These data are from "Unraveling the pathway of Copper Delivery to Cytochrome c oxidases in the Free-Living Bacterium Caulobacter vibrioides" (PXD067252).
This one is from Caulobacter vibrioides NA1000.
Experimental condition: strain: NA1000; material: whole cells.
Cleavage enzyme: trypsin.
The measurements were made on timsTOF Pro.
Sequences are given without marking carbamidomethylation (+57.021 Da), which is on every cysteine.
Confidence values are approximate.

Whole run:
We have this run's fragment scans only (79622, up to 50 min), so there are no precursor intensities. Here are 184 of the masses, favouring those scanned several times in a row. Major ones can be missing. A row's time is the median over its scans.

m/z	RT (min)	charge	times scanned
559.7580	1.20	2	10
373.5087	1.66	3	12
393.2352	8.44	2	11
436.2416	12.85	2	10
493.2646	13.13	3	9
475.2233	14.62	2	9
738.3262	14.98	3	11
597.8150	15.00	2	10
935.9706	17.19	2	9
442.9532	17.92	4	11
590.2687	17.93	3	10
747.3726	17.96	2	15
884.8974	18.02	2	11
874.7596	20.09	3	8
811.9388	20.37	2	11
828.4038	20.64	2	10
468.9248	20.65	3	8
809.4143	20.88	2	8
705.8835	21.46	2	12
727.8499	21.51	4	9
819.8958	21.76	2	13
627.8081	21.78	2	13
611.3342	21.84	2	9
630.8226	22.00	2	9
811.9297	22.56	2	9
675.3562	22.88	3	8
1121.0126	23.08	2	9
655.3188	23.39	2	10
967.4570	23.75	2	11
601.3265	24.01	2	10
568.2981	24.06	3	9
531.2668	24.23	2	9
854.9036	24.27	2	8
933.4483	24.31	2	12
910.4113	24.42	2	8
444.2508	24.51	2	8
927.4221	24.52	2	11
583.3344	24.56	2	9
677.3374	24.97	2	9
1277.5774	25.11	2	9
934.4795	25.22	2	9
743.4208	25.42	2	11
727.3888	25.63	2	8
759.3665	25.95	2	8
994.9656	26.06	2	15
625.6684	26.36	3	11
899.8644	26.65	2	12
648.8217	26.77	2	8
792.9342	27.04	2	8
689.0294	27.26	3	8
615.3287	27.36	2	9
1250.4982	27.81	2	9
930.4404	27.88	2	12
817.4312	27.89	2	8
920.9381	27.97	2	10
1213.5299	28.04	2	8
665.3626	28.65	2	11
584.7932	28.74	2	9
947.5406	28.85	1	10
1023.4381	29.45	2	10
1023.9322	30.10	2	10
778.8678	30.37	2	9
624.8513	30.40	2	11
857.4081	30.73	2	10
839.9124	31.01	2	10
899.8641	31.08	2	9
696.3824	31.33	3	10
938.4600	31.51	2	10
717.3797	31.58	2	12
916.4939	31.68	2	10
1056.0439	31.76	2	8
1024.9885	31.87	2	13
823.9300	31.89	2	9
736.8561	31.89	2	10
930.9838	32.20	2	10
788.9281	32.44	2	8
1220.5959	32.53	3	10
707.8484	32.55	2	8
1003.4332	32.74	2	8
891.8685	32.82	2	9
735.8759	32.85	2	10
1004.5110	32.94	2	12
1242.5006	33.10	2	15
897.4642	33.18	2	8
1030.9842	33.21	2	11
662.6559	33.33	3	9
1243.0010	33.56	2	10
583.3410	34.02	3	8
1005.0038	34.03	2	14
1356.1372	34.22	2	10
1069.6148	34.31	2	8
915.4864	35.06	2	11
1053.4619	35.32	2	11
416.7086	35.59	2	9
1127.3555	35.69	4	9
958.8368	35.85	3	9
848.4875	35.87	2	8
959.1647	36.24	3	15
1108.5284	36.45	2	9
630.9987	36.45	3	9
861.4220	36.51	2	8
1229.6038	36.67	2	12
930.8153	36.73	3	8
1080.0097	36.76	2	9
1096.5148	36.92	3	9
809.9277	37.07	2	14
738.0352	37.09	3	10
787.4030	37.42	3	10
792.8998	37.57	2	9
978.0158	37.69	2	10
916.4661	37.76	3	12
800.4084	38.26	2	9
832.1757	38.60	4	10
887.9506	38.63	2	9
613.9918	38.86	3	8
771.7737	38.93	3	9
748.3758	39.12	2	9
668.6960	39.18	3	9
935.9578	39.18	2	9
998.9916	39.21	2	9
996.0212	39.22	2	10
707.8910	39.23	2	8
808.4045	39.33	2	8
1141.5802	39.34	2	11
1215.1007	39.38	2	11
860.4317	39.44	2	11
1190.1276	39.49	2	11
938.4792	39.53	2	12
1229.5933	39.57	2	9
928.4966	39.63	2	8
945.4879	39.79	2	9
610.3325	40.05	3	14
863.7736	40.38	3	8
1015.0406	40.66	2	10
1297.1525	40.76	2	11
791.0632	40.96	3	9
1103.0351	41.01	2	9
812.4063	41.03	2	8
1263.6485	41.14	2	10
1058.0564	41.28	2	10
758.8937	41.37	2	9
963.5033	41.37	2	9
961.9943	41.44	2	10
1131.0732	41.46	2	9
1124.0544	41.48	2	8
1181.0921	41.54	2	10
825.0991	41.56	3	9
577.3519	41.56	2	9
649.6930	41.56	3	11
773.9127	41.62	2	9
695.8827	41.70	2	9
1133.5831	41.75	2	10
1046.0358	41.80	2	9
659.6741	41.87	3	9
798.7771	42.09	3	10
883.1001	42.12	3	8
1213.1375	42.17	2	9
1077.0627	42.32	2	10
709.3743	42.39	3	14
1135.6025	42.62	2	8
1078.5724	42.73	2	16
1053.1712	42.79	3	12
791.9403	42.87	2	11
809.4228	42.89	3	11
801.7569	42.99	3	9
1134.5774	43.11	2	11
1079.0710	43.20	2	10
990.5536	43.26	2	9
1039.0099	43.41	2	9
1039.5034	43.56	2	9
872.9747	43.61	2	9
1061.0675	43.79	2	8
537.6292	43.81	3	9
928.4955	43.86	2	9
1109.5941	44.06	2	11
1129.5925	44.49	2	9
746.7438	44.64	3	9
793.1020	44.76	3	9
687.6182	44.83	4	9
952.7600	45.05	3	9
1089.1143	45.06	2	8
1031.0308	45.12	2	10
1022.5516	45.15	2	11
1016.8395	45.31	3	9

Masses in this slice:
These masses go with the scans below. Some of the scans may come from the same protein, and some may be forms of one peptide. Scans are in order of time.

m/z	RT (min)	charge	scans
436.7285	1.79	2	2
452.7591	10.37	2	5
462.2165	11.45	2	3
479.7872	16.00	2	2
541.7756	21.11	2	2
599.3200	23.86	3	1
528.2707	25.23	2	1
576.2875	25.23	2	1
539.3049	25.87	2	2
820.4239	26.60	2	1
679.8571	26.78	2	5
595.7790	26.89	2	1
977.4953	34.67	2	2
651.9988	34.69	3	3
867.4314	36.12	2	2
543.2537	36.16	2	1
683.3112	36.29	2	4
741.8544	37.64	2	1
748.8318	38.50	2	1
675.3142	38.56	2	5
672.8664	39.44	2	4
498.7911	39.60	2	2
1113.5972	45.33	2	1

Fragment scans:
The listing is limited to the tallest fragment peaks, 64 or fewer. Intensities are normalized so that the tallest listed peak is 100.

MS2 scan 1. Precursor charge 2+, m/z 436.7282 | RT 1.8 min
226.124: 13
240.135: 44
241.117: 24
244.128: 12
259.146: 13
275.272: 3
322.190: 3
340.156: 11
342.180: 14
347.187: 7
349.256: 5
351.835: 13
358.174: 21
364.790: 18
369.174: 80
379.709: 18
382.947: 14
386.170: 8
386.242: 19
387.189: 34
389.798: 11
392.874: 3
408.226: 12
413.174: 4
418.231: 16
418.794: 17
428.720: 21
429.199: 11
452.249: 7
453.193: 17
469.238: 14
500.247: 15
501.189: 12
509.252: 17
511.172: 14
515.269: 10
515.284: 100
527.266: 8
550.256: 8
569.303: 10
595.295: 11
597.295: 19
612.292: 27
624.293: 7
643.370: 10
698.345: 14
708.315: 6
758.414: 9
Candidate: GGDKPAAEK (confidence 0.99)
Labelled peaks: internal PAA = 240.14, y6^2 = 322.19, b4-H2O = 340.16, y3 = 347.19, b4 = 358.17, y7^2 = 379.71, y4 = 418.23, y5 = 515.28, a7 = 569.30, b7 = 597.30, y6 = 643.37, y7 = 758.41

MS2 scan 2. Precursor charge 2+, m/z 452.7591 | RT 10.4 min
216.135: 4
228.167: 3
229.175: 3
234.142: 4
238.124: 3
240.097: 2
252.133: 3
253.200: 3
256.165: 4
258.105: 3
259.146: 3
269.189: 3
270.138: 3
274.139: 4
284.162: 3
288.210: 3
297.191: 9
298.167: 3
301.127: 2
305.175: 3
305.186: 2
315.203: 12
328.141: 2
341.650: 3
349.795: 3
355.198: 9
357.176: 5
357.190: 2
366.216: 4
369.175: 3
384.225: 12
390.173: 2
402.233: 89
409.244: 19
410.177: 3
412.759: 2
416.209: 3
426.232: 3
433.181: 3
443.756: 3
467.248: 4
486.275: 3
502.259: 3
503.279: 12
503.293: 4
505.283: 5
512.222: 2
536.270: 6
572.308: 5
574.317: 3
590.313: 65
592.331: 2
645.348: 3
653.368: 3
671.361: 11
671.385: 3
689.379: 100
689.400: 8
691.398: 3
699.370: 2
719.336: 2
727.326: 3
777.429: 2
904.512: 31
Candidate: SKVSTPASK (confidence 0.99)
Labelled peaks: b2 = 216.14, y2 = 234.14, b3-H2O = 297.19, y3 = 305.19, b3 = 315.20, internal STPA = 357.18, b4-H2O = 384.23, b4 = 402.23, y8^2 = 409.24, precursor-H2O^2 = 443.76, b5 = 503.28, y6-H2O = 572.31, y6 = 590.31, b7-H2O = 653.37, b7 = 671.36, y7 = 689.38, precursor = 904.51

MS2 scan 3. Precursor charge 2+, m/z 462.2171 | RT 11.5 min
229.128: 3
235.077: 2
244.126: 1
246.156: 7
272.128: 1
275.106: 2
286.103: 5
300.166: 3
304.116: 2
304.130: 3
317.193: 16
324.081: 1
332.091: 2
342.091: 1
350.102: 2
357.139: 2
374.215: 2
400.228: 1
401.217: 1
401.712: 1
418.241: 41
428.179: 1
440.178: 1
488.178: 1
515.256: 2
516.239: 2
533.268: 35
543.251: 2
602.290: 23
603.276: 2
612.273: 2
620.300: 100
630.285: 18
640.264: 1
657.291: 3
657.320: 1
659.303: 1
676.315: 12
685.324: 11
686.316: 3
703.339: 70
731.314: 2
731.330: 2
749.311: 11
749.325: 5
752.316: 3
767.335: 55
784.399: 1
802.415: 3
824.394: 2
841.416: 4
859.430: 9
Candidate: GVM[Oxidation]SDTAAR (confidence 0.99)
Labelled peaks: y2-NH3 = 229.13, y2 = 246.16, internal SDT-H2O = 286.10, y3-NH3 = 300.17, internal SDT = 304.12, b3 = 304.13, y3 = 317.19, internal M[Oxidation]SD-H2O = 332.09, internal M[Oxidation]SD = 350.10, y4-H2O = 400.23, y4-NH3 = 401.22, y4 = 418.24, b5-H2O = 488.18, y5-H2O = 515.26, y5-NH3 = 516.24, y5 = 533.27, y6-H2O = 602.29, y6-NH3 = 603.28, y6 = 620.30, y7-CH4SO = 703.34, b8 = 749.31, y7-H2O = 749.33, y7 = 767.34

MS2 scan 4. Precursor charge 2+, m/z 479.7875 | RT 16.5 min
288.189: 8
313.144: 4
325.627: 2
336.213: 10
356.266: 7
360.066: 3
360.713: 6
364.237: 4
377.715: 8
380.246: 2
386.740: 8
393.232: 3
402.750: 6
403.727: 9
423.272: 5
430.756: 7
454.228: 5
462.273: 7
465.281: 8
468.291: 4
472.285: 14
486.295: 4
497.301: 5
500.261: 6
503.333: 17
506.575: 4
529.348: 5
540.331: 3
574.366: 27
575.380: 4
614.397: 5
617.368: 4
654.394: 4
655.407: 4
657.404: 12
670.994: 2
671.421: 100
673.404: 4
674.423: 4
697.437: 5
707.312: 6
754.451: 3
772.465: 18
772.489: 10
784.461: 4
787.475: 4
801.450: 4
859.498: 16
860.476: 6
Candidate: VSTPASKLR (confidence 0.99)
Labelled peaks: y6^2 = 336.21, y7^2 = 386.74, y4-NH3 = 486.30, y4 = 503.33, y5 = 574.37, y6-NH3 = 654.39, y6 = 671.42, y7-H2O = 754.45, y7 = 772.47, b8 = 784.46, y8 = 859.50

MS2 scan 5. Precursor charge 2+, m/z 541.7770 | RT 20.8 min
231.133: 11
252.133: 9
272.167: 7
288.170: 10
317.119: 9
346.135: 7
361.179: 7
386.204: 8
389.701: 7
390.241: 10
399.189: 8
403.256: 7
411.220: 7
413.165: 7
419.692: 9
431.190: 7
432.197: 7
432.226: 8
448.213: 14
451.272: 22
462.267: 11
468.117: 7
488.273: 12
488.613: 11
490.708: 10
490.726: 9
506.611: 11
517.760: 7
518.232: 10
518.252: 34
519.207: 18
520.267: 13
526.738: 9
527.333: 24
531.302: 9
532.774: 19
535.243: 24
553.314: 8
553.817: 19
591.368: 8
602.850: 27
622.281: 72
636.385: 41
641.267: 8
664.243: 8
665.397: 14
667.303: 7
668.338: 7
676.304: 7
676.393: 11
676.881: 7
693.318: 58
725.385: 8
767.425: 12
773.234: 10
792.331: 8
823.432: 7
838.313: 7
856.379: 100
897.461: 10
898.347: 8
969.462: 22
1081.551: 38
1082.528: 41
Candidate: ILYASSSADR (confidence 0.99)
Labelled peaks: y3 = 361.18, b3 = 390.24, y8-H2O^2 = 419.69, y4-NH3 = 431.19, y4 = 448.21, precursor-H2O^2 = 532.77, y5 = 535.24, y6 = 622.28, y7 = 693.32, y8 = 856.38, y9 = 969.46

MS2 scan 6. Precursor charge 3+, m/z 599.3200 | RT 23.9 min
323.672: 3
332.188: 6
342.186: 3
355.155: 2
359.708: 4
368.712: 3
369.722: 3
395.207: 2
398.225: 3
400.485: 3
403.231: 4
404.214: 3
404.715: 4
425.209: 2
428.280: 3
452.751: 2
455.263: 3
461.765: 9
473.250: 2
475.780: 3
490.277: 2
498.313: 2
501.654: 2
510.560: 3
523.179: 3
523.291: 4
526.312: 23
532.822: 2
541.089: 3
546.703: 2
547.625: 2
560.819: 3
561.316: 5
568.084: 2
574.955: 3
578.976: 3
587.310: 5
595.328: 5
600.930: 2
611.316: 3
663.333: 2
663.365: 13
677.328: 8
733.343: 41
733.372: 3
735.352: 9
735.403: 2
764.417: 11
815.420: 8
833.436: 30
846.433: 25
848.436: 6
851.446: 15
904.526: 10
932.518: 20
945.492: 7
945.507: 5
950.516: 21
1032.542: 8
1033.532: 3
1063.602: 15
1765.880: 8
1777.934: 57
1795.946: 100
Candidate: RGQLAHTSVLGSADVER (confidence 0.99)
Labelled peaks: b6-NH3^2 = 323.67, b6^2 = 332.19, b3 = 342.19, y3 = 403.23, y9^2 = 473.25, a5 = 498.31, b10-H2O^2 = 523.29, b5 = 526.31, b11^2 = 560.82, b12-H2O^2 = 595.33, b6 = 663.37, y7 = 733.34, b7 = 764.42, b8-H2O = 833.44, y8 = 846.43, b8 = 851.45, b9-H2O = 932.52, y9 = 945.51, b9 = 950.52, y10 = 1032.54, b10 = 1063.60, precursor = 1795.95

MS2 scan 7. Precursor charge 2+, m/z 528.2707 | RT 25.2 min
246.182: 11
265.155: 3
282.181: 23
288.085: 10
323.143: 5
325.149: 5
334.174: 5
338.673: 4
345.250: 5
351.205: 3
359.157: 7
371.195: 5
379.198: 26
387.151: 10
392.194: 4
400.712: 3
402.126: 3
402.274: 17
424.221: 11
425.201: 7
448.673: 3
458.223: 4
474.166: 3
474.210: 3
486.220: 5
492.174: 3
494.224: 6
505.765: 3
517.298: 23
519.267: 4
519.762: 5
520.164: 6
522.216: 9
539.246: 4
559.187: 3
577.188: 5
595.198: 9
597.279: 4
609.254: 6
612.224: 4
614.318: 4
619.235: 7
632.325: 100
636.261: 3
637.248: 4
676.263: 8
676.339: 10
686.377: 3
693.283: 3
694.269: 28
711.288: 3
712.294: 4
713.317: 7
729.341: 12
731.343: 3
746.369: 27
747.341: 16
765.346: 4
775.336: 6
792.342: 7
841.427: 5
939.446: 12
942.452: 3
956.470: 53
Candidate: unassigned

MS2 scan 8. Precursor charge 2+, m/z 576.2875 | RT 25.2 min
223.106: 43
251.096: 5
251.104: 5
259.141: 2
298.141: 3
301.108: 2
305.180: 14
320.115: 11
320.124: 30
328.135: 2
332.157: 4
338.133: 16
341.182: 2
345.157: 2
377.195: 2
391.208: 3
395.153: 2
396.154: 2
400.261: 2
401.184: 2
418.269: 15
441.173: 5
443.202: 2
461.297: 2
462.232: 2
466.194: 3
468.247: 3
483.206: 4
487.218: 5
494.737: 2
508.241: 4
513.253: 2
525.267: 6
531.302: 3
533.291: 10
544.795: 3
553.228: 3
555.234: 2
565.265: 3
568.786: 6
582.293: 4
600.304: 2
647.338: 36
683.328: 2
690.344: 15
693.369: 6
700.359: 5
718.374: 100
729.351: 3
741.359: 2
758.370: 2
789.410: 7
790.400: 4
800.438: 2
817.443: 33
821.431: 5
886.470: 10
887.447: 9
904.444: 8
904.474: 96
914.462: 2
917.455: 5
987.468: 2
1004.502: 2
Candidate: FSQVDDTIAR (confidence 0.90)
Labelled peaks: b3-H2O = 345.16, b4 = 462.23, y6 = 690.34, y7 = 789.41, y8 = 917.46, y9-NH3 = 987.47, y9 = 1004.50

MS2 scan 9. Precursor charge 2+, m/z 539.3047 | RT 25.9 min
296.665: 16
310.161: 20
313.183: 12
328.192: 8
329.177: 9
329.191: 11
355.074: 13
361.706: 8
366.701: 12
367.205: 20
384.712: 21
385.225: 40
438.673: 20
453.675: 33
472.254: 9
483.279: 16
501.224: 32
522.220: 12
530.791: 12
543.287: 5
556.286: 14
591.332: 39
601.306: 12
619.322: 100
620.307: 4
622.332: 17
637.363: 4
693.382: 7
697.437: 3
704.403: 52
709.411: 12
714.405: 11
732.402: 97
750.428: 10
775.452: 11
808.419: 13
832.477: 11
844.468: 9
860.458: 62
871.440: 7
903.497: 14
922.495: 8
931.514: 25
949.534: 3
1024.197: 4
Candidate: RIDSFIQAK (confidence 0.99)
Labelled peaks: b5^2 = 310.16, y3-NH3 = 329.18, b6^2 = 366.70, b3-H2O = 367.21, b3 = 385.23, b4 = 472.25, precursor-NH3^2 = 530.79, b5-H2O = 601.31, b5 = 619.32, y6 = 693.38, a6 = 704.40, b6-H2O = 714.41, b6 = 732.40, y7 = 808.42, b7 = 860.46, y8-H2O = 903.50, b8 = 931.51

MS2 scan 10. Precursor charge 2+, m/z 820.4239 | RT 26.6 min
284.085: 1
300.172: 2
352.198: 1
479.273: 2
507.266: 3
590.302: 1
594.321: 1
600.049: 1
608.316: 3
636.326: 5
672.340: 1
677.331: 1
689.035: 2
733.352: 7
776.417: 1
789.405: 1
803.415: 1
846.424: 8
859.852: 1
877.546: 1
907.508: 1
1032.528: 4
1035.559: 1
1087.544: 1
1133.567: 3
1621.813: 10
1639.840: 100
Against scan 6, this peptide measures about 156.10 Da lighter. Shared peaks include that scan's y7, y8 and y10. Moved by the same mass: that scan's b6 to 507.27 (b5 here), b7 to 608.32 (b6 here), b10 to 907.51 (b9 here).
Candidate: GQLAHTSVLGSADVER (confidence 0.90)
Labelled peaks: b4-H2O = 352.20, a5 = 479.27, b5 = 507.27, b6-H2O = 590.30, b6 = 608.32, b7-H2O = 677.33, y7 = 733.35, b8-H2O = 776.42, y8 = 846.42, b9 = 907.51, y10 = 1032.53, y11 = 1133.57, precursor = 1639.84

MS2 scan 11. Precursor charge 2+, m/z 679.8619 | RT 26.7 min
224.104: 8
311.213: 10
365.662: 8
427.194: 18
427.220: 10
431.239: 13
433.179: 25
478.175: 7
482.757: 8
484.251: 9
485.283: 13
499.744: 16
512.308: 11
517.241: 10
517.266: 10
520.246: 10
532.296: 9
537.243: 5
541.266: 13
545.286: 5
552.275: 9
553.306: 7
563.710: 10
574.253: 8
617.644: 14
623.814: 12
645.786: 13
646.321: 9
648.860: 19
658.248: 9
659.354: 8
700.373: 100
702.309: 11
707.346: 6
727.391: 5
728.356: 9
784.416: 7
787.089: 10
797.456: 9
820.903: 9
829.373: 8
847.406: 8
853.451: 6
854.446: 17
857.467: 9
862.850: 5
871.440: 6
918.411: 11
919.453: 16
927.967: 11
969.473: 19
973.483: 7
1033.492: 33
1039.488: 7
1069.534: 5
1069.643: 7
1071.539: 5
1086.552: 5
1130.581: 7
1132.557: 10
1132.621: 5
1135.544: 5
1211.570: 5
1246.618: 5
Candidate: LIVDAM[Oxidation]PATAQGR (confidence 0.90)
Labelled peaks: y4 = 431.24, internal VDAM[Oxidation] = 433.18, b5 = 512.31, y10^2 = 517.24, b6 = 659.35, y7 = 700.37, y8 = 847.41, y9-CH4SO = 854.45, y10-CH4SO = 969.47, y10 = 1033.49, y11 = 1132.56

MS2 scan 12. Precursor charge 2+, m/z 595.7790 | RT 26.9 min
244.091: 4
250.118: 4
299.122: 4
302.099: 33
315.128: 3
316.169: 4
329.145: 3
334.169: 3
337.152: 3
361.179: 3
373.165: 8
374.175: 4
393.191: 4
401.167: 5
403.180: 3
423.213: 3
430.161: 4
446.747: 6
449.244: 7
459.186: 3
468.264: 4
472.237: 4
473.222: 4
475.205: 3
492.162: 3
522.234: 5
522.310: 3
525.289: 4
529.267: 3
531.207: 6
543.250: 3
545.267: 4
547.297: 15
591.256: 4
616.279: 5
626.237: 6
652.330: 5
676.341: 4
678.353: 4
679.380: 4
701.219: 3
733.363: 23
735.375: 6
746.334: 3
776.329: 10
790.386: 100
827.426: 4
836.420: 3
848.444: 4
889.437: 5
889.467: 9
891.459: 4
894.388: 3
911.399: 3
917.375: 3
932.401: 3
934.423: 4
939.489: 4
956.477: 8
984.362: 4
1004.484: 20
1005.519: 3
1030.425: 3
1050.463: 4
Candidate: DAN[Deamidated]VGGEVLCR (confidence 0.99)
Labelled peaks: internal GGE = 244.09, b3 = 302.10, internal N[Deamidated]VGG = 329.15, b4 = 401.17, y10-H2O^2 = 529.27, y4 = 547.30, b7-H2O = 626.24, y5 = 676.34, y6 = 733.36, y7 = 790.39, y8 = 889.47, y9 = 1004.48

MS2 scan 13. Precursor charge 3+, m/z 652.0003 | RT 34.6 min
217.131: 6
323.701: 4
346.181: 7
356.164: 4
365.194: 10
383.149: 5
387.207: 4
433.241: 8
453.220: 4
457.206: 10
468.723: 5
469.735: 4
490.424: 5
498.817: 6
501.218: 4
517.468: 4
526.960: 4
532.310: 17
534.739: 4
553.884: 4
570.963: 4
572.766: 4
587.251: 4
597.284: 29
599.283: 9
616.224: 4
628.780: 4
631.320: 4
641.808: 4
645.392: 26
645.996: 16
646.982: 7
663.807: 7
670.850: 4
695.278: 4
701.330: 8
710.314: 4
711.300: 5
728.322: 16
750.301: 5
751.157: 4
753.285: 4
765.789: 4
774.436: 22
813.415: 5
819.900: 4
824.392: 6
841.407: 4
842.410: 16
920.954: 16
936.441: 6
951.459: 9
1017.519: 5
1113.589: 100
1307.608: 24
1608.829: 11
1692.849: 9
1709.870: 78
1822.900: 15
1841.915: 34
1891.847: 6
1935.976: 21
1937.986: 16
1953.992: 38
Candidate: LMTMNHIPGGQELVQASK (confidence 0.50); LMTMNHLPGGQELVQASK (confidence 0.50)
Labelled peaks for the leading candidate: b3 = 346.18, internal NHI = 365.19, internal MNH = 383.15, y4 = 433.24, b8^2 = 469.74, y5 = 532.31, y6 = 645.39, precursor-H2O^3 = 646.00, b6-H2O = 710.31, b6-NH3 = 711.30, b6 = 728.32, y7 = 774.44, a7 = 813.42, b7-NH3 = 824.39, b7 = 841.41, y17^2 = 920.95, y11 = 1113.59, y15 = 1608.83, y16-NH3 = 1692.85, y16 = 1709.87, y17-H2O = 1822.90, precursor = 1953.99

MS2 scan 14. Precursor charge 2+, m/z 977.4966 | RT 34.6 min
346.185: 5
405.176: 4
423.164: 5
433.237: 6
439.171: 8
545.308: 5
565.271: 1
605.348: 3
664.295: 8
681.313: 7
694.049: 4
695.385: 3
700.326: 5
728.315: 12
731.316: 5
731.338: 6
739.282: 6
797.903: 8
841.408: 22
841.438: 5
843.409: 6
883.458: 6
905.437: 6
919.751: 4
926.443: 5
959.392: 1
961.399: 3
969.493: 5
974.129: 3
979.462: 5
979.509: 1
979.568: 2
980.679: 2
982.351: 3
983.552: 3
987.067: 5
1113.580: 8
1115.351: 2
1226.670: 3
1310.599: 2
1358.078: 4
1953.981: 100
Candidate: LMTMNHIPGGQELVQASK (confidence 0.30); LMTMNHLPGGQELVQASK (confidence 0.30); something unlisted (confidence 0.40)
Labelled peaks for the leading candidate: b3 = 346.19, y4 = 433.24, a6 = 700.33, b6 = 728.32, b7 = 841.41, y11 = 1113.58, y12 = 1226.67, precursor = 1953.98

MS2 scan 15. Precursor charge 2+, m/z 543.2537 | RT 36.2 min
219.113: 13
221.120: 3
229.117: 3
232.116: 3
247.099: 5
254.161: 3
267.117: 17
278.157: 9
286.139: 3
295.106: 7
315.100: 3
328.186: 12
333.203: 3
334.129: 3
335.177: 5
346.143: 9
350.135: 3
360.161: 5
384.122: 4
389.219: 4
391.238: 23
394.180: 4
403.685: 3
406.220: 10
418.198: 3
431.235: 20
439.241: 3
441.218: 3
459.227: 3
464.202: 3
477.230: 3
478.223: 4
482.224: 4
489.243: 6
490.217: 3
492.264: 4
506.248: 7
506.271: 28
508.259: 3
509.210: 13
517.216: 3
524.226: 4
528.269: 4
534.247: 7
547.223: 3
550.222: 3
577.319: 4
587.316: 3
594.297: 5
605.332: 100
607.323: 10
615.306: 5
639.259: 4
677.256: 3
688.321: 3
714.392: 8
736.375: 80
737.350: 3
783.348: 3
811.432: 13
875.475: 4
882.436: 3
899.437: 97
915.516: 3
Candidate: GEYMVDLMK (confidence 0.99)
Labelled peaks: internal DL = 229.12, y2 = 278.16, internal VDL = 328.19, internal MVD = 346.14, b3 = 350.14, internal DLM = 360.16, y3 = 391.24, internal YMV = 394.18, y7-H2O^2 = 441.22, internal MVDL = 459.23, y4-NH3 = 489.24, y4 = 506.27, internal YMVD = 509.21, precursor-H2O^2 = 534.25, y5 = 605.33, b6-H2O = 677.26, y6 = 736.38, y7 = 899.44

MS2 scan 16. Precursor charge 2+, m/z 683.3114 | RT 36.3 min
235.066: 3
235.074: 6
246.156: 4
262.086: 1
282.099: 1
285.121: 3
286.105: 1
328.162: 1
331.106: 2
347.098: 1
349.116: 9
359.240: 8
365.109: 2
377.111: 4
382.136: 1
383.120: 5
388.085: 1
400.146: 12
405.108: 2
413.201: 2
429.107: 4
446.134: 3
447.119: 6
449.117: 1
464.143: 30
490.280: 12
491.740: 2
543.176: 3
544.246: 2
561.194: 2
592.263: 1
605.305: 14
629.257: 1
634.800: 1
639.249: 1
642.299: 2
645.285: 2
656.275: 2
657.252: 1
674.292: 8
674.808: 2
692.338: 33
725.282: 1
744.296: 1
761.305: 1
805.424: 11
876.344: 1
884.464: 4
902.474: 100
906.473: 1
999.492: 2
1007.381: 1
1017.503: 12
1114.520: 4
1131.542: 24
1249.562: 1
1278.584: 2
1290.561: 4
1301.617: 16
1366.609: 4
Candidate: SM[Oxidation]NDPLSDMIAR (confidence 0.99)
Labelled peaks: b2 = 235.07, y2 = 246.16, internal M[Oxidation]N = 262.09, b3-CH4SO = 285.12, b3-H2O = 331.11, b3 = 349.12, y3 = 359.24, internal M[Oxidation]ND = 377.11, b4-CH4SO = 400.15, internal DPLS = 413.20, b4-H2O = 446.13, b4-NH3 = 447.12, b4 = 464.14, y4 = 490.28, internal PLSDM = 544.25, b5 = 561.19, y5 = 605.31, b6-H2O = 656.28, b6-NH3 = 657.25, y6 = 692.34, b7 = 761.31, y7 = 805.42, b8 = 876.34, y8-H2O = 884.46, y8 = 902.47, y9-H2O = 999.49, b9 = 1007.38, y9 = 1017.50, y10-NH3 = 1114.52, y10 = 1131.54, y11 = 1278.58

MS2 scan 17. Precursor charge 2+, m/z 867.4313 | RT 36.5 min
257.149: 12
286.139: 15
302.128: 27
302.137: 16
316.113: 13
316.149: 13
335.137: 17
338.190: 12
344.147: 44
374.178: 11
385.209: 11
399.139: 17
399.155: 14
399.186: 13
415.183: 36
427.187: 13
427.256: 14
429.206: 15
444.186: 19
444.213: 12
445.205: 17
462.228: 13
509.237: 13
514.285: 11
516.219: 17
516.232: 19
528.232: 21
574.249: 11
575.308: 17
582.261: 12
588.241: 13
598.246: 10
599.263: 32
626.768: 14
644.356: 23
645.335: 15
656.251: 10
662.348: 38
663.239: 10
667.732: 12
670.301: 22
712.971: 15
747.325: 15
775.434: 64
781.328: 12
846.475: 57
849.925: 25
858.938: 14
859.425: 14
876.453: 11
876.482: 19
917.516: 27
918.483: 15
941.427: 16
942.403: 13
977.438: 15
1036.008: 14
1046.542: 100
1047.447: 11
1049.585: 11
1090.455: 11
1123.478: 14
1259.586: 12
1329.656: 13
Candidate: VDEATTAEAALSLSEAR (confidence 0.99)
Labelled peaks: internal EAT = 302.14, internal DEA = 316.11, a3 = 316.15, b3 = 344.15, internal EAAL = 385.21, b4 = 415.18, y4-H2O = 444.21, y4-NH3 = 445.21, y4 = 462.23, b5 = 516.23, y5 = 575.31, b6-H2O = 599.26, y6 = 662.35, b7-H2O = 670.30, y7 = 775.43, y8 = 846.48, y9 = 917.52, b10-H2O = 941.43, y10 = 1046.54

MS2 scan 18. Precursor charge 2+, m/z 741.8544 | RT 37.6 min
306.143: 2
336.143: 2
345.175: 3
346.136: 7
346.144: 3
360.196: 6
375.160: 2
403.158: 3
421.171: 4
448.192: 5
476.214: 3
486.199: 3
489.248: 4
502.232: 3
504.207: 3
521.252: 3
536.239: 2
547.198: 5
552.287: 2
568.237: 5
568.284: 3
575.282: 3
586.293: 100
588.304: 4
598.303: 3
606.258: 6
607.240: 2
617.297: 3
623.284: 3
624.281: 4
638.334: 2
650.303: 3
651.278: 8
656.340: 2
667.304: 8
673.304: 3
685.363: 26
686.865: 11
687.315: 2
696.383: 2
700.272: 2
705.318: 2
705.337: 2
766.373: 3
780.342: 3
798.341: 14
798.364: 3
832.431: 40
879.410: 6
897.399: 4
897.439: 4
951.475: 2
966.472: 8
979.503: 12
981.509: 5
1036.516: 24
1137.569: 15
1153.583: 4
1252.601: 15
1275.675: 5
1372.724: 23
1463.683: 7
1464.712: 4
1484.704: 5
Candidate: MVDTGFFVPEGQR (confidence 0.99)
Labelled peaks: internal TGF = 306.14, b3 = 346.14, y3 = 360.20, internal DTGF = 421.17, a5 = 476.21, b5-H2O = 486.20, y4 = 489.25, b5 = 504.21, y5-H2O = 568.28, y5 = 586.29, a6 = 623.28, b6 = 651.28, y6 = 685.36, b7-H2O = 780.34, b7 = 798.34, y7 = 832.43, b8-H2O = 879.41, y8 = 979.50, y9 = 1036.52, y10 = 1137.57, y11 = 1252.60

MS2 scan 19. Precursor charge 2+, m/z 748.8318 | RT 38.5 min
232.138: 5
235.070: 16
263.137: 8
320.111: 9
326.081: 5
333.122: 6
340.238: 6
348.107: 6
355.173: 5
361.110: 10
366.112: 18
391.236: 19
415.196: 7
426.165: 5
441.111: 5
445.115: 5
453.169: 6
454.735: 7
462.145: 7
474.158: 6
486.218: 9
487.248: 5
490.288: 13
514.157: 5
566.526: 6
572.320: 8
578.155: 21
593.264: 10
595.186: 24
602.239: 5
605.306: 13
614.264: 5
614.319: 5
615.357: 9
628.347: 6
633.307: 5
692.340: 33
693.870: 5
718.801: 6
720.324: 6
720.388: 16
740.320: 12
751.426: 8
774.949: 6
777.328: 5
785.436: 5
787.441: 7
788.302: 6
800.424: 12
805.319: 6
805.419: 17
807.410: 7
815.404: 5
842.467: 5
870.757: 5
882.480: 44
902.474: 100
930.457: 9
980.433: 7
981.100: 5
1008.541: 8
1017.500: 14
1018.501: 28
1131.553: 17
Compared with scan 16, this peptide measures about 131.04 Da heavier. Shared peaks include scan 16's y4, y5, y6, y7, y8, y9 and y10. Shifted by that mass: that scan's b2 to 366.11 (b3 here), b4 to 595.19 (b5 here).
Candidate: M[Oxidation]SMNDPLSDMIAR (confidence 0.75); MSM[Oxidation]NDPLSDMIAR (confidence 0.25)
Labelled peaks for the leading candidate: b2 = 235.07, internal SMN = 333.12, b3-H2O = 348.11, b3 = 366.11, b4-H2O = 462.15, y4 = 490.29, b5-NH3 = 578.16, b5 = 595.19, y5 = 605.31, y6 = 692.34, precursor-NH3^2 = 740.32, a7 = 777.33, b7-NH3 = 788.30, b7 = 805.32, y7 = 805.42, y8 = 902.47, y9 = 1017.50, y10 = 1131.55

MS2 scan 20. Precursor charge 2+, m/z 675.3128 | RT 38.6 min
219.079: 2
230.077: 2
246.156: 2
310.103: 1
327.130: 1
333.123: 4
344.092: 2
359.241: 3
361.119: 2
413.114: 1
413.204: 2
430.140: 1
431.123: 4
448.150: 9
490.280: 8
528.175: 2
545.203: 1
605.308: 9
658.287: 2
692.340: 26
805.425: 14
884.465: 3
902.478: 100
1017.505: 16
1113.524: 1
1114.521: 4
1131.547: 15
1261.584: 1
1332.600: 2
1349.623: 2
Compared with scan 16, the neutral mass is about 16.00 Da lighter. Shared peaks include that scan's y3, y4, y5, y6, y7, y8, y9 and y10. Moved by the same mass: that scan's b2 to 219.08, b3 to 333.12, b4 to 448.15, b5 to 545.20.
Candidate: SMNDPLSDMIAR (confidence 0.99)
Labelled peaks: b2 = 219.08, internal ND = 230.08, y2 = 246.16, internal NDP = 327.13, b3 = 333.12, y3 = 359.24, internal MND = 361.12, internal DPLS = 413.20, b4-H2O = 430.14, b4-NH3 = 431.12, b4 = 448.15, y4 = 490.28, b5-NH3 = 528.18, b5 = 545.20, y5 = 605.31, b6 = 658.29, y6 = 692.34, y7 = 805.43, y8-H2O = 884.47, y8 = 902.48, y9 = 1017.51, y10-NH3 = 1114.52, y10 = 1131.55, precursor = 1349.62

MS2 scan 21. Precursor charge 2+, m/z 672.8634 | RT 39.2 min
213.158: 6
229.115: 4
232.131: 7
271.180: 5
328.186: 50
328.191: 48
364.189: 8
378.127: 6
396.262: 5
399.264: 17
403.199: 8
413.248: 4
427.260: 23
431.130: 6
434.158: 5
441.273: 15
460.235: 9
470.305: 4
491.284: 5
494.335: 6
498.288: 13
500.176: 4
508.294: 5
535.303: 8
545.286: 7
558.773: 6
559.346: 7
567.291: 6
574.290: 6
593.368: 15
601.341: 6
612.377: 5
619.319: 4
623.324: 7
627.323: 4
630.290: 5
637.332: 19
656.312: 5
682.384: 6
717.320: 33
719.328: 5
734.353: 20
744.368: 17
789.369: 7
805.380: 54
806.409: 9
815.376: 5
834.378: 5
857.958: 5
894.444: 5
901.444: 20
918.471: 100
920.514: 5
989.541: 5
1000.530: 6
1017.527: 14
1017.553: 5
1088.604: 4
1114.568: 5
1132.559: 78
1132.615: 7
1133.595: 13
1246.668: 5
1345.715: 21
Candidate: VLDVLAD[Dehydrated]EGYIR (confidence 0.85); something unlisted (confidence 0.15)
Labelled peaks: b2 = 213.16, y2-NH3 = 271.18, b3 = 328.19, y7^2 = 403.20, b4 = 427.26, internal LDVL = 441.27, y4 = 508.29, b6-H2O = 593.37, y5-H2O = 619.32, y11^2 = 623.32, y5 = 637.33, y6-NH3 = 717.32, y6 = 734.35, y7 = 805.38, b9 = 894.44, y8-NH3 = 901.44, y8 = 918.47, y9 = 1017.53, y10-H2O = 1114.57, y10 = 1132.56

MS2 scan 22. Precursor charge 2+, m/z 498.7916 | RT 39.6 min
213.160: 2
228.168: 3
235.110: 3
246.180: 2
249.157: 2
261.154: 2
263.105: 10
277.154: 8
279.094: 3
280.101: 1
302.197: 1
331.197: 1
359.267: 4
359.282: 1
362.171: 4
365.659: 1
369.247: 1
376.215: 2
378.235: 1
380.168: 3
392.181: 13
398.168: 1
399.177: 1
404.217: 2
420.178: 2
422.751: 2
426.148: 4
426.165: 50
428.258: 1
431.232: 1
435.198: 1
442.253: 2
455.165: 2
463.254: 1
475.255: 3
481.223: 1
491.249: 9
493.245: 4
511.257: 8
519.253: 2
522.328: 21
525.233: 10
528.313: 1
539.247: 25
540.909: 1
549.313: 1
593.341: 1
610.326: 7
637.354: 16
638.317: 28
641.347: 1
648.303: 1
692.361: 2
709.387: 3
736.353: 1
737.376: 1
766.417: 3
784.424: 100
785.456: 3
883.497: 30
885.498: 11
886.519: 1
Candidate: IVFDYLVK (confidence 0.99)
Labelled peaks: b2 = 213.16, y2 = 246.18, internal FD = 263.11, internal YL = 277.15, y3 = 359.27, internal VFD = 362.17, internal DYL = 392.18, internal FDY = 426.17, y7^2 = 442.25, b4 = 475.26, internal DYLV = 491.25, y4 = 522.33, internal VFDY = 525.23, internal FDYL = 539.25, a5 = 610.33, y5 = 637.35, b5 = 638.32, y6-H2O = 766.42, y6 = 784.42, y7 = 883.50

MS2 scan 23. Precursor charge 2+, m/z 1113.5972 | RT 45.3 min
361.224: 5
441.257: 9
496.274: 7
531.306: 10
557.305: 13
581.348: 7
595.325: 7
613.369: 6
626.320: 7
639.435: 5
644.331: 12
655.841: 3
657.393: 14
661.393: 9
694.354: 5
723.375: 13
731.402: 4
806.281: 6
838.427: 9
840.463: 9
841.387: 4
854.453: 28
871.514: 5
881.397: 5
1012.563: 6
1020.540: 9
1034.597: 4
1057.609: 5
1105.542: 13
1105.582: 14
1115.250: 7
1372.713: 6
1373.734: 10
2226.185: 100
Candidate: VSQEISPLPAM[Oxidation]WTLPSIAAAK (confidence 0.90)
Labelled peaks: b6-H2O = 626.32, b6 = 644.33, y7 = 657.39, b7-H2O = 723.38, b8 = 854.45, y9 = 871.51, y19^2 = 1020.54, y10 = 1057.61, b11-CH4SO = 1105.58, y13 = 1372.71, precursor = 2226.19

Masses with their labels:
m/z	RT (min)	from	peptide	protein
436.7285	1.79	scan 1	GGDKPAAEK	Carboxypeptidase S1 (A0A0H3CDB9)
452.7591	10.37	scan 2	SKVSTPASK	rpsH
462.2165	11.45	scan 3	GVM[Oxidation]SDTAAR	rpsH
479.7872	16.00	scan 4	VSTPASKLR	rpsH
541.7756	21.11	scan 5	ILYASSSADR	histidine kinase (A0A0H3C466)
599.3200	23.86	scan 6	RGQLAHTSVLGSADVER	Beta-lactamase family protein (A0A0H3CB89)
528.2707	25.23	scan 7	unknown	-
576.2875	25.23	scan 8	FSQVDDTIAR	histidine kinase (A0A0H3C466)
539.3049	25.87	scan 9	RIDSFIQAK	Beta-lactamase family protein (A0A0H3CB89)
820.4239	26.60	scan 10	GQLAHTSVLGSADVER	Beta-lactamase family protein (A0A0H3CB89)
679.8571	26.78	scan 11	LIVDAM[Oxidation]PATAQGR	Carboxypeptidase S1 (A0A0H3CDB9)
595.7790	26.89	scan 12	DAN[Deamidated]VGGEVLCR	rpsH
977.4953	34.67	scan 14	LMTMNHIPGGQELVQASK (only a guess)	Beta-lactamase family protein (A0A0H3CB89), if the peptide is right
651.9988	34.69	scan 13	LMTMNHIPGGQELVQASK (I or L uncertain)	Beta-lactamase family protein (A0A0H3CB89)
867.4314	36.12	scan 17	VDEATTAEAALSLSEAR	histidine kinase (A0A0H3C466)
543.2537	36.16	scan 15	GEYMVDLMK	Carboxypeptidase S1 (A0A0H3CDB9)
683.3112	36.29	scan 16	SM[Oxidation]NDPLSDMIAR	rpsH
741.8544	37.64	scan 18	MVDTGFFVPEGQR	Beta-lactamase family protein (A0A0H3CB89)
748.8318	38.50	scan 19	M[Oxidation]SMNDPLSDMIAR (site uncertain)	rpsH
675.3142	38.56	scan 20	SMNDPLSDMIAR	rpsH
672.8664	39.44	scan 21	VLDVLAD[Dehydrated]EGYIR	rpsH
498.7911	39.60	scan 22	IVFDYLVK	Carboxypeptidase S1 (A0A0H3CDB9)
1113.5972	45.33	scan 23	VSQEISPLPAM[Oxidation]WTLPSIAAAK	Carboxypeptidase S1 (A0A0H3CDB9)

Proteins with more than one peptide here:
- Scans 1, 11, 15, 22 and 23: 5 peptides of Carboxypeptidase S1 (CCNA_03531, A0A0H3CDB9). These scans cover residues 34-42, 195-202, 253-273, 294-302 and 459-471 of its 504 residues.
- Scans 2, 3, 4, 12, 16, 19, 20 and 21: 7 peptides of Small ribosomal subunit protein uS8 (rpsH, B8H4E8). These scans cover residues 1-13, 23-33, 36-47 and 111-130 of its 132 residues.
- Scans 5, 8 and 17: 3 peptides of histidine kinase (CCNA_00623, A0A0H3C466). These scans cover residues 255-264, 543-552 and 636-652 of its 735 residues.
- Scans 6, 9, 10, 13 and 18: 5 peptides of Beta-lactamase family protein (CCNA_03294, A0A0H3CB89). These scans cover residues 16-24, 41-57, 221-233 and 305-322 of its 408 residues. Scan 14 may belong here too.